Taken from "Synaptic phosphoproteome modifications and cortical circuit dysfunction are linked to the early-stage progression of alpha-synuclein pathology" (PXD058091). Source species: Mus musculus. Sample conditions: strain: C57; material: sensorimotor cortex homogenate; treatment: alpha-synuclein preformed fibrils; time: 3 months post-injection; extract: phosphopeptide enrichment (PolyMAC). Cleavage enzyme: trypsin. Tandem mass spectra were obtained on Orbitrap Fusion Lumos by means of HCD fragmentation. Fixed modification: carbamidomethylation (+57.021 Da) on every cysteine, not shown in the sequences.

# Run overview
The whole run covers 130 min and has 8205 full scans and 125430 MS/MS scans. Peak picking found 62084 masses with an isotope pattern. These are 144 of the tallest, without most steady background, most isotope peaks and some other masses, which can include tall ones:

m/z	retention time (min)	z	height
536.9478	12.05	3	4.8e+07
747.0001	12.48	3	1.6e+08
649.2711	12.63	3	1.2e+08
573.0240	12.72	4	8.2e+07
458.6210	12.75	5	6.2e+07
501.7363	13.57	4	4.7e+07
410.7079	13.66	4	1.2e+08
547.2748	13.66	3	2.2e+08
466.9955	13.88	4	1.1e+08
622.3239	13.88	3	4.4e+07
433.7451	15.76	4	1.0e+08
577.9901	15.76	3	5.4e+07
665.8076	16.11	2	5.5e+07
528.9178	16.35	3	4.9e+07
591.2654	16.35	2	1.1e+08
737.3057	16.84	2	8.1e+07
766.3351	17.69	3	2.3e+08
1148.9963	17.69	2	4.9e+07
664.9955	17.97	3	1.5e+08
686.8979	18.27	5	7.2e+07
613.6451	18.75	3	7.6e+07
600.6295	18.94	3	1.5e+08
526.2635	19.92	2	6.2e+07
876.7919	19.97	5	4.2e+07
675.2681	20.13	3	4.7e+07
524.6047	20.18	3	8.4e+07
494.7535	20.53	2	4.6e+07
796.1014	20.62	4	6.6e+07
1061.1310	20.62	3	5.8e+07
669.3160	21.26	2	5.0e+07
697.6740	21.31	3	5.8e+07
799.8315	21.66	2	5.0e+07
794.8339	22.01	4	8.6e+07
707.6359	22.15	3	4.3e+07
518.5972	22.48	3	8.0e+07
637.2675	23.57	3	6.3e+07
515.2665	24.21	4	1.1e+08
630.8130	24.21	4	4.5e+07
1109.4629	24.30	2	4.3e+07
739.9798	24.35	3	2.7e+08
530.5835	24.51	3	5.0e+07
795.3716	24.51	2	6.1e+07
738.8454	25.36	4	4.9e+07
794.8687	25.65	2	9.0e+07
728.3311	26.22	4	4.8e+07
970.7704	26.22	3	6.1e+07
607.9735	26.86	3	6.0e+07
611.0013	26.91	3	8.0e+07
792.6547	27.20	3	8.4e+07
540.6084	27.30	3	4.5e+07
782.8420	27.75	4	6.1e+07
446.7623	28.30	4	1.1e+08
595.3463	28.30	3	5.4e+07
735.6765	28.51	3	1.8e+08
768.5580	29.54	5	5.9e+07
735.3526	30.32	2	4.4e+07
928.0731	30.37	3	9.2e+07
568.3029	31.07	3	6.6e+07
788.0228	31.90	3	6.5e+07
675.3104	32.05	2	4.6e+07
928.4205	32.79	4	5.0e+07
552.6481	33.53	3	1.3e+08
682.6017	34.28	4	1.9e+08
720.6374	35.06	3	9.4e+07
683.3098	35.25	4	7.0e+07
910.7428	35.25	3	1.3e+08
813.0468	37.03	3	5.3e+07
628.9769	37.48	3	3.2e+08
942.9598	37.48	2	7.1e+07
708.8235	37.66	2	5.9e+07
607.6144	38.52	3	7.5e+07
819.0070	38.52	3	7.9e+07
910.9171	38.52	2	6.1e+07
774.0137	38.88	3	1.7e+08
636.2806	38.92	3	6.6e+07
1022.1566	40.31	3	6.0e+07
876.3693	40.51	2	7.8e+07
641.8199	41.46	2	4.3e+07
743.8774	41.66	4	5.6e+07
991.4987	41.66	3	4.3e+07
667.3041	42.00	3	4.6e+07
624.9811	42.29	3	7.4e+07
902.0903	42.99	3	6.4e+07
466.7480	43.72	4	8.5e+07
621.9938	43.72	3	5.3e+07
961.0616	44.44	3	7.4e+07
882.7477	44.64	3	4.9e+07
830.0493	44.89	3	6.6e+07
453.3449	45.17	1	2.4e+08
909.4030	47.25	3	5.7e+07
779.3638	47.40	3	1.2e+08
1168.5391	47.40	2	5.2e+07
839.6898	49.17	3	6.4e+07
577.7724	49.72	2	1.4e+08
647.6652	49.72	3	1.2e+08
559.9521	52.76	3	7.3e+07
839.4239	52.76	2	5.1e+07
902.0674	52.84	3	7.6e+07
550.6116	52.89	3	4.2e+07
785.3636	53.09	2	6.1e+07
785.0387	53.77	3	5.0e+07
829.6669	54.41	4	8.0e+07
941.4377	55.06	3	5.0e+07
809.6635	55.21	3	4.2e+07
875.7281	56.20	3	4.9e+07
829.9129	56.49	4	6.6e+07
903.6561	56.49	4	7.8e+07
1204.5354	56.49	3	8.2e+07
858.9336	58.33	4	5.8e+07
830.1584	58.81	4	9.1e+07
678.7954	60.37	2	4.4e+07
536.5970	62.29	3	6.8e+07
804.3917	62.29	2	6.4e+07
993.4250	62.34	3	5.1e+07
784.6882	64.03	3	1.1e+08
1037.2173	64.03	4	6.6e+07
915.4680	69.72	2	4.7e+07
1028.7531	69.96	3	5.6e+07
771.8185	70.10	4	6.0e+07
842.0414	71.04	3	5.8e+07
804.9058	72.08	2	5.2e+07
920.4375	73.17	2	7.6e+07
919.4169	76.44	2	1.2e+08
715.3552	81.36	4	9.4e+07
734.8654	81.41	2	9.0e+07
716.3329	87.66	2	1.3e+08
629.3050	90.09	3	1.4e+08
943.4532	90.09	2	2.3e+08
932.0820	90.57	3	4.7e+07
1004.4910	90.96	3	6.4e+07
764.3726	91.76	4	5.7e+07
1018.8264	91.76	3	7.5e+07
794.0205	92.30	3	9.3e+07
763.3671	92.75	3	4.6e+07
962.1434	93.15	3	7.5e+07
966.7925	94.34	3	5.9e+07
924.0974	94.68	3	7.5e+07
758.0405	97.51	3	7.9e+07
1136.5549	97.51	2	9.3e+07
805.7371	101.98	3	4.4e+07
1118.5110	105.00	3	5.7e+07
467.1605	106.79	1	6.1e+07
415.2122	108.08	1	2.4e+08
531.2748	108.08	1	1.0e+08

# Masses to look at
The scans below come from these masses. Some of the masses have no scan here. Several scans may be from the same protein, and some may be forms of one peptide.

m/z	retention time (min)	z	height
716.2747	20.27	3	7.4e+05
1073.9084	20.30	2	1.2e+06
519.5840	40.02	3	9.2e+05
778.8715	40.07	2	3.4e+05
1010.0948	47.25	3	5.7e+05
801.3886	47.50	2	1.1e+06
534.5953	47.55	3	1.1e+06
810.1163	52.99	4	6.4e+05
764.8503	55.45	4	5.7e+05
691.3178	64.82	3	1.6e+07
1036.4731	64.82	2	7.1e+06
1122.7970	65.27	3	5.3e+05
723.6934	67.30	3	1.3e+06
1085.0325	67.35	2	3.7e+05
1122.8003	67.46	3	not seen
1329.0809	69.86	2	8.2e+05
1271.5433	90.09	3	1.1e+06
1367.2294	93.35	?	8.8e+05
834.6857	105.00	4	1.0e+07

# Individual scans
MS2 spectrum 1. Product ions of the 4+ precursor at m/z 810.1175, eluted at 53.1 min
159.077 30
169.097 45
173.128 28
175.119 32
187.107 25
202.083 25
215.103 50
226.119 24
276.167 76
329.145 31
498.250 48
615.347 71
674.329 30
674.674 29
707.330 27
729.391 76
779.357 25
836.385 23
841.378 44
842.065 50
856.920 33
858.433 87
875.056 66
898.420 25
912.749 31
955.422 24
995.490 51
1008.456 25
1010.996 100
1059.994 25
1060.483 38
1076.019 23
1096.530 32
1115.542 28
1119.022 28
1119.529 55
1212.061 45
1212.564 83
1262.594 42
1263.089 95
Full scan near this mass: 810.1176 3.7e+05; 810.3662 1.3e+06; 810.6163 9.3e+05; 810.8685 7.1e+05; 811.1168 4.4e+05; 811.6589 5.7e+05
Labelled peaks:
175.119,y1 +R
276.167,y2 +T
615.347,y5 +PLE
729.391,y6 +N
858.433,y7 +E
995.490,y8 +H
498.250,y8^2
1096.530,y9 +T
856.920,y14^2
1059.994,y17^2 +PQT[+79.9663]
1008.456,y26^3
215.103,b2 +VD
329.145,b3 +N
1010.996,y17-H3PO4^2
1119.022,y19-H3PO4^2
1212.061,y21-H3PO4^2
1262.594,y22-H3PO4^2
187.107,a2
159.077,internal TG
202.083,internal NS
226.119,internal PQ
1119.529,y19-H3PO4^2 isotope
1212.564,y21-H3PO4^2 isotope
1263.089,y22-H3PO4^2 isotope
Peptide call: VDNSSLTGESEPQT[+79.9663]RSPEFTHENPLETR, tentative; alternatively VDNSSLTGESEPQTRS[+79.9663]PEFTHENPLETR, tentative
Same sequence; the site is what is uncertain.
Protein: Sodium/potassium-transporting ATPase subunit alpha-2 (Atp1a2, Q6PIE5)

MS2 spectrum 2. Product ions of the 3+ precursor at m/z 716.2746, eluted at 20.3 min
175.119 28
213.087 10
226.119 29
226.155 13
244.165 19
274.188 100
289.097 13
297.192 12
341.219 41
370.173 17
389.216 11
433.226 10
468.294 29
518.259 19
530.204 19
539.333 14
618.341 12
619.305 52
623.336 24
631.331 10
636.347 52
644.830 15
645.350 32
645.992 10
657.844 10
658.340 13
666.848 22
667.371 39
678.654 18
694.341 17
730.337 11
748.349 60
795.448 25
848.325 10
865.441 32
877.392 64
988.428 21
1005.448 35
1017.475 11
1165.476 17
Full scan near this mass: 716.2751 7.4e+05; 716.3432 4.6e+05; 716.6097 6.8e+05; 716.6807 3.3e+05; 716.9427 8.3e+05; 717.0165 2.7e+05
Labelled peaks:
175.119,y1 +R
274.188,y2 +V
389.216,y3 +D
518.259,y4 +E
619.305,y5 +T
748.349,y6 +E
877.392,y7 +E
1005.448,y8 +Q
1165.476,y9 +C
370.173,b4
530.204,b5 +C
730.337,y6-H2O
988.428,y8-NH3
226.119,internal PQ
289.097,internal QC
Peptide call: SGPQCSS[+79.9663]PTCQEETEDVR, good; alternatively SGPQCS[+79.9663]SPTCQEETEDVR, speculative
Same sequence; the site is what is uncertain.
Protein: Palmdelphin (Palmd, Q9JHU2)

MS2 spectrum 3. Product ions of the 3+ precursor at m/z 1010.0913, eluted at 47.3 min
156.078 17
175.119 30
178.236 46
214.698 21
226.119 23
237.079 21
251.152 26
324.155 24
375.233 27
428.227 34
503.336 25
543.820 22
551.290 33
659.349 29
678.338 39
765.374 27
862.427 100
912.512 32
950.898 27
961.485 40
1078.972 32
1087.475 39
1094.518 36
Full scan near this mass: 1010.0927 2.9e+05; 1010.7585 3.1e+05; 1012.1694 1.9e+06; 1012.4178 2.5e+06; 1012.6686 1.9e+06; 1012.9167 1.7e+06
Labelled peaks:
175.119,y1 +R
375.233,y3 +TV
678.338,y6 +SSE
765.374,y7 +S
862.427,y8 +P
659.349,b6
1094.518,y10-H3PO4
324.155,internal PPE
Peptide call: YKAQPAPPELNSES[+79.9663]EDYS[+79.9663]PSSSETVR, tentative; alternatively YKAQPAPPELNS[+79.9663]ESEDYS[+79.9663]PSSSETVR, tentative
Same sequence; the site is what is uncertain.
Protein: Serine/threonine-protein kinase DCLK1 (Dclk1, Q9JLM8)

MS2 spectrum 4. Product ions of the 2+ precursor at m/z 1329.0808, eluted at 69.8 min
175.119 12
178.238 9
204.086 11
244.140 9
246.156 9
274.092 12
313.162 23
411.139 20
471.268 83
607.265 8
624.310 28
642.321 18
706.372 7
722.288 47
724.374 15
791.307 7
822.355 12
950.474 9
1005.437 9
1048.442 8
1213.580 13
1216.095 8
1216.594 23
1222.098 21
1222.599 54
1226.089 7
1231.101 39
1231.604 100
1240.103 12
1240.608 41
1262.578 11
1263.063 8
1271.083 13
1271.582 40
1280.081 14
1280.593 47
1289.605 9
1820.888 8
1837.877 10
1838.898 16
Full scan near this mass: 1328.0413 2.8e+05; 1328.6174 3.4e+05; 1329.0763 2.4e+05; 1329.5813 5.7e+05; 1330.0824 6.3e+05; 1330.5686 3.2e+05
Labelled peaks:
175.119,y1 +R
246.156,y2 +A
471.268,y5 +PGA
822.355,y8 +PSS[+79.9663]
1048.442,y10 +PE
244.140,b2 +SR
411.139,b3 +S[+79.9663]
607.265,b5 +PV
722.288,b6 +D
1005.437,b9 +SPV
724.374,y8-H3PO4
950.474,y10-H3PO4
1837.877,y19-H3PO4
313.162,b3-H3PO4
624.310,b6-H3PO4
791.307,b7-H2O
1280.081,parent-H3PO4^2
Peptide call: SRS[+79.9663]PVDSPVPASMFAPEPSS[+79.9663]PGAAR, fair; alternatively S[+79.9663]RSPVDSPVPASMFAPEPSS[+79.9663]PGAAR, speculative
Same sequence; the site is what is uncertain.
Protein: GTP-binding protein 1 (Gtpbp1, O08582)

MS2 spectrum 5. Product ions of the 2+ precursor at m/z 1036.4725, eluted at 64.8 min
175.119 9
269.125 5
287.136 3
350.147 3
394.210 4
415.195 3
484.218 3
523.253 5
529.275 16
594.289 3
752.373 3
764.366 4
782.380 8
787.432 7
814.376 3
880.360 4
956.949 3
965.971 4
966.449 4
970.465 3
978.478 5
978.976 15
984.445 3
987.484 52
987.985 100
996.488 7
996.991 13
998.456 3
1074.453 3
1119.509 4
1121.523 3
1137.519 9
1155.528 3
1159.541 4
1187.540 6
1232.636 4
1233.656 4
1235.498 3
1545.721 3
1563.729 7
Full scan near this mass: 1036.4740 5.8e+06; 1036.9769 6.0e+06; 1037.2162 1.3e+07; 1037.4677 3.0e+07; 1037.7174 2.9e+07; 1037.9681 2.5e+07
Labelled peaks:
175.119,y1 +R
787.432,y7
415.195,b3 +REE
287.136,y2-NH3
269.125,b2-NH3
484.218,b4-H3PO4
1074.453,b9-H3PO4
1187.540,b10-H3PO4
987.484,parent-H3PO4^2
987.985,parent-H3PO4^2 isotope
Peptide call: REES[+79.9663]EEGFQIPATITER, good
Protein: Serine/threonine-protein kinase DCLK1 (Dclk1, Q9JLM8)

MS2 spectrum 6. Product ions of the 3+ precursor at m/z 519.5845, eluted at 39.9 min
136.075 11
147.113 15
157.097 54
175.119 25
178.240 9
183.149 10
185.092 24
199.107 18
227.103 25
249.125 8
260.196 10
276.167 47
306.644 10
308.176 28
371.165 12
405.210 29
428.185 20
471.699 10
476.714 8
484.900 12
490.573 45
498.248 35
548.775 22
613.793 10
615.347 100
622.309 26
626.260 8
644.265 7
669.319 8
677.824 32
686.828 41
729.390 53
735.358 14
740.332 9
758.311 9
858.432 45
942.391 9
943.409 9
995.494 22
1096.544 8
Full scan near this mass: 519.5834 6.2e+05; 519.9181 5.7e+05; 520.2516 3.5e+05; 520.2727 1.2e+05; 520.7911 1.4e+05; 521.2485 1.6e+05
Labelled peaks:
175.119,y1 +R
276.167,y2 +T
405.210,y3 +E
615.347,y5 +PL
308.176,y5^2
729.390,y6 +N
858.432,y7 +E
995.494,y8 +H
498.248,y8^2
1096.544,y9 +T
548.775,y9^2
622.309,y10^2 +F
686.828,y11^2 +E
735.358,y12^2 +P
490.573,y12^3
185.092,b2 +SP
942.391,b8
471.699,b8^2
613.793,y10-NH3^2
677.824,y11-H2O^2
157.097,a2
199.107,internal PE-CO
227.103,internal PE
249.125,internal FT
Peptide call: SPEFTHENPLETR, firm
Protein: Sodium/potassium-transporting ATPase subunit alpha-2 (Atp1a2, Q6PIE5)

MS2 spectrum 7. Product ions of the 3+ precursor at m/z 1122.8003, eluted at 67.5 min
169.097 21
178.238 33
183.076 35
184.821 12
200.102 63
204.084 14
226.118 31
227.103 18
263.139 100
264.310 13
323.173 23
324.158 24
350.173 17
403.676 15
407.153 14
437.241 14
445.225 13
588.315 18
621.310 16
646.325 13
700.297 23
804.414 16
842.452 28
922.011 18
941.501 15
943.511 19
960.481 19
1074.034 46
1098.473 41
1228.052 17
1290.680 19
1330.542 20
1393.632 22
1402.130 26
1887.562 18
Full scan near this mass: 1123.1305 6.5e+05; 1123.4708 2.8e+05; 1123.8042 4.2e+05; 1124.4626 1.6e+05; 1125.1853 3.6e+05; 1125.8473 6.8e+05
Labelled peaks: no ion series assigned
Peptide call: unassigned

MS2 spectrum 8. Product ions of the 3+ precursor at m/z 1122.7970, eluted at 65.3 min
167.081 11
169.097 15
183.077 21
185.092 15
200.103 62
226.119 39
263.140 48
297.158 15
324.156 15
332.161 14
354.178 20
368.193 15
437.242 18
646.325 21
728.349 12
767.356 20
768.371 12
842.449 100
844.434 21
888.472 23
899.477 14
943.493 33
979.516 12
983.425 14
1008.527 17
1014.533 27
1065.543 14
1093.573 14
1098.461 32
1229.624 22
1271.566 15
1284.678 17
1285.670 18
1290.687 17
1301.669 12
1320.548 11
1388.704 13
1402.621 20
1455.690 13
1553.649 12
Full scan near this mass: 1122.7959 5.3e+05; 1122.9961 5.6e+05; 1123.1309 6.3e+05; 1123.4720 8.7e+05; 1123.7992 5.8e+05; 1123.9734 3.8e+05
Labelled peaks:
263.140,y2 +PF
983.425,y8
200.103,b2 +AQ
297.158,b3 +P
368.193,b4 +A
332.161,y3-H3PO4
1553.649,y14-H2O
183.077,b2-NH3
324.156,internal PPE
437.242,internal PPEL
Peptide call: AQPAPPELNSESEDYS[+79.9663]PSSSETVRSPNS[+79.9663]PF, speculative; alternatively AQPAPPELNSESEDYSPSSS[+79.9663]ETVRSPNS[+79.9663]PF, speculative; alternatively AQPAPPELNSESEDYSPS[+79.9663]SSETVRSPNS[+79.9663]PF, speculative; alternatively AQPAPPELNSESEDYSPSSSETVRS[+79.9663]PNS[+79.9663]PF, speculative
Same sequence; the site is what is uncertain.
Protein: Serine/threonine-protein kinase DCLK1 (Dclk1, Q9JLM8), if the peptide is right

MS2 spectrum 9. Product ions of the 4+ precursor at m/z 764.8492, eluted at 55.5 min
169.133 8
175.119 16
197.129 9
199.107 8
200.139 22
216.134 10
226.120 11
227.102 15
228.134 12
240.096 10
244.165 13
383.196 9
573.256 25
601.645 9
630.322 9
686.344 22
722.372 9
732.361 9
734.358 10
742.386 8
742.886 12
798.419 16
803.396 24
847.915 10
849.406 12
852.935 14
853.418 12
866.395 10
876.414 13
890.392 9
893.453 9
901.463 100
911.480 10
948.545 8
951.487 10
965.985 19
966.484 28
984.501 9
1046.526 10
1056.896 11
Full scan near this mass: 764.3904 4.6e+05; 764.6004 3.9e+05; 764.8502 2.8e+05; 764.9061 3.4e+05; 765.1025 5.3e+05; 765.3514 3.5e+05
Labelled peaks:
175.119,y1 +R
686.344,y11^2
803.396,y13^2 +YA
852.935,y14^2 +V
901.463,y15^2 +P
965.985,y16^2 +E
853.418,y21^3
890.392,b8-H3PO4
966.484,y16^2 isotope
Peptide call: N[+0.9840]S[+79.9663]KSPTEYHEPVYANPFCRPVTPQR via the M+1 peak, fair; alternatively NSKS[+79.9663]PTEYHEPVYANPFCRPVTPQR via the M+2 peak, speculative
Protein: Palmdelphin (Palmd, Q9JHU2)

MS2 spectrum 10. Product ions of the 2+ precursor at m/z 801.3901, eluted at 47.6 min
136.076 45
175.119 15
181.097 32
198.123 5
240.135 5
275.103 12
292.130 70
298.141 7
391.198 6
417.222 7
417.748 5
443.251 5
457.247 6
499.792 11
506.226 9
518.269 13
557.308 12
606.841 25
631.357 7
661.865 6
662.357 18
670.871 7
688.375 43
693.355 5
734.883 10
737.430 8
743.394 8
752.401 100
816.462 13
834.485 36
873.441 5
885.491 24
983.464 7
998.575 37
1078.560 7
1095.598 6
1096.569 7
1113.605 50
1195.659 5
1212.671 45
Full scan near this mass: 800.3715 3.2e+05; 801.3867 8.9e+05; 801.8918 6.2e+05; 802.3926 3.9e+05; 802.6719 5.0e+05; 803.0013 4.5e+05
Labelled peaks:
175.119,y1 +R
417.222,y3 +NQ
518.269,y4 +T
631.357,y5 +L
688.375,y6 +G
816.462,y7 +K
983.464,y8 +S[+79.9663]
1096.569,y9 +L
292.130,b2 +YQ
391.198,b3 +V
506.226,b4 +D
885.491,y8-H3PO4
443.251,y8-H3PO4^2
998.575,y9-H3PO4
1078.560,y9-H2O
499.792,y9-H3PO4^2
1113.605,y10-H3PO4
557.308,y10-H3PO4^2
1212.671,y11-H3PO4
606.841,y11-H3PO4^2
670.871,y12-H3PO4^2
275.103,b2-NH3
873.441,b8-H3PO4
752.401,parent-H3PO4^2
136.076,Y immonium
Peptide call: YQVDLS[+79.9663]KGLTNQR, firm
Protein: Sodium/potassium-transporting ATPase subunit alpha-2 (Atp1a2, Q6PIE5)

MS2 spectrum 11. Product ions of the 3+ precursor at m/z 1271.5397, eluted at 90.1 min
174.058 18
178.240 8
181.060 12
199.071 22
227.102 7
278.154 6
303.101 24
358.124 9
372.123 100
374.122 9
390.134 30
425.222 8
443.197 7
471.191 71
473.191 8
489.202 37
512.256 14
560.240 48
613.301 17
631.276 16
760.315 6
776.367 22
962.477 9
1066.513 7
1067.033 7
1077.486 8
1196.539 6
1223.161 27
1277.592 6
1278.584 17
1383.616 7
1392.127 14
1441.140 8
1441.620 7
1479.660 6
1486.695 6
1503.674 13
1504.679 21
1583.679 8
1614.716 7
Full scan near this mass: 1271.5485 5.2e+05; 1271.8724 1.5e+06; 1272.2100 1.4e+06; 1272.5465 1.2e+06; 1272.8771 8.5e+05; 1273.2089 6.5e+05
Labelled peaks:
278.154,y2 +MK
425.222,y3 +F
512.256,y4 +S
613.301,y5 +T
776.367,y6 +Y
1277.592,y11
1503.674,y13 +PE
174.058,b1 +[+42.0106]-M
303.101,b2 +E
390.134,b3 +S
489.202,b4 +V
560.240,b5 +A
631.276,b6 +A
760.315,b7 +E
372.123,b3-H2O
471.191,b4-H2O
1441.620,b14-NH3
227.102,internal PE
1504.679,y13 isotope
Peptide call: [+42.0106]-MESVAAESSPALENEHFQET[+79.9663]PESNNSVYTSFMK, tentative; alternatively [+42.0106]-MESVAAESS[+79.9663]PALENEHFQETPESNNSVYTSFMK, speculative; alternatively [+42.0106]-MESVAAES[+79.9663]SPALENEHFQETPESNNSVYTSFMK, speculative
Same sequence; the site is what is uncertain.
Protein: 5'-AMP-activated protein kinase subunit gamma-1 (Prkag1, O54950)

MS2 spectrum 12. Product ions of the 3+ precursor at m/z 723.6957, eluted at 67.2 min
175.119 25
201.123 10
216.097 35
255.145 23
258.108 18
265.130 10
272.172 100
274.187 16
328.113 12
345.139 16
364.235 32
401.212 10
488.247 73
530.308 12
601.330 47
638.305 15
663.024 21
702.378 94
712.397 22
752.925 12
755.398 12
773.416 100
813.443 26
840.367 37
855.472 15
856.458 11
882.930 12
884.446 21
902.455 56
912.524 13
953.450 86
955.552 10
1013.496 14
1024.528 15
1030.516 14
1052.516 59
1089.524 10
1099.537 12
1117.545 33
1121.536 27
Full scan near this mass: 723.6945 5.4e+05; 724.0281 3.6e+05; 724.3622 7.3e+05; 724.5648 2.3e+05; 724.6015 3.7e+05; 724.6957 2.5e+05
Labelled peaks:
175.119,y1 +R
272.172,y2 +P
401.212,y3 +E
488.247,y4 +S
601.330,y5 +L
702.378,y6 +T
773.416,y7 +A
902.455,y8 +E
1030.516,y9 +Q
1117.545,y10 +S
364.235,b3 +LLH
840.367,b7
953.450,b8 +L
1052.516,b9 +V
255.145,y2-NH3
755.398,y7-H2O
884.446,y8-H2O
1013.496,y9-NH3
1099.537,y10-H2O
530.308,b5-H3PO4
855.472,b8-H3PO4
1121.536,b10-H2O
1024.528,a9
201.123,internal LS
216.097,internal SQ
258.108,internal QE
345.139,internal SQE
Peptide call: LLHPS[+79.9663]PDLVSQEATLSEPR, firm
Protein: C-Maf-inducing protein (Cmip, Q9D486)

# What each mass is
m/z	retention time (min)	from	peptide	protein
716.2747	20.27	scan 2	SGPQCSS[+79.9663]PTCQEETEDVR (site uncertain)	Palmd
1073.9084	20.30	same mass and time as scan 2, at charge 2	SGPQCSS[+79.9663]PTCQEETEDVR (site uncertain)	Palmd
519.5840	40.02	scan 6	SPEFTHENPLETR	Atp1a2
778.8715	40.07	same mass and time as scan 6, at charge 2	SPEFTHENPLETR	Atp1a2
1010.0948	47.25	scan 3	YKAQPAPPELNSES[+79.9663]EDYS[+79.9663]PSSSETVR (site uncertain)	Dclk1
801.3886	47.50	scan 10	YQVDLS[+79.9663]KGLTNQR	Atp1a2
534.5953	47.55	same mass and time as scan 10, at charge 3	YQVDLS[+79.9663]KGLTNQR	Atp1a2
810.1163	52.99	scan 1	VDNSSLTGESEPQT[+79.9663]RSPEFTHENPLETR (site uncertain)	Atp1a2
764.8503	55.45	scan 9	N[+0.9840]S[+79.9663]KSPTEYHEPVYANPFCRPVTPQR via the M+1 peak (modification uncertain)	Palmd
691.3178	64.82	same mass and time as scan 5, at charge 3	REES[+79.9663]EEGFQIPATITER	Dclk1
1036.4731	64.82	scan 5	REES[+79.9663]EEGFQIPATITER	Dclk1
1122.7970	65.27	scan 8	AQPAPPELNSESEDYS[+79.9663]PSSSETVRSPNS[+79.9663]PF (only a guess)	Dclk1, if the peptide is right
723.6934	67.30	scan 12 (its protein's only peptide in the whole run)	LLHPS[+79.9663]PDLVSQEATLSEPR	Cmip (rests on one peptide)
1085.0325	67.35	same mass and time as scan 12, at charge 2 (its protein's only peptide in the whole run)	LLHPS[+79.9663]PDLVSQEATLSEPR	Cmip (rests on one peptide)
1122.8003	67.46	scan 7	unknown	-
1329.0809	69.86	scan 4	SRS[+79.9663]PVDSPVPASMFAPEPSS[+79.9663]PGAAR (site uncertain)	Gtpbp1
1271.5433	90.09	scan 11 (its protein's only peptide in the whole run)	[+42.0106]-MESVAAESSPALENEHFQET[+79.9663]PESNNSVYTSFMK (site uncertain)	Prkag1 (rests on one peptide)
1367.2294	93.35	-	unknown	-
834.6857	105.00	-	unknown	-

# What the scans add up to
- Scans 1, 6 and 10: 3 peptides of Sodium/potassium-transporting ATPase subunit alpha-2 (Atp1a2, Q6PIE5). These scans cover residues 53-65 and 211-238 of its 1020 residues.
- Scans 2 and 9: 2 peptides of Palmdelphin (Palmd, Q9JHU2). These scans cover residues 249-273 and 379-396 of its 551 residues.
- Scans 3 and 5: 2 peptides of Serine/threonine-protein kinase DCLK1 (Dclk1, Q9JLM8). These scans cover residues 389-405 and 725-750 of its 756 residues. Scan 8 may belong here too.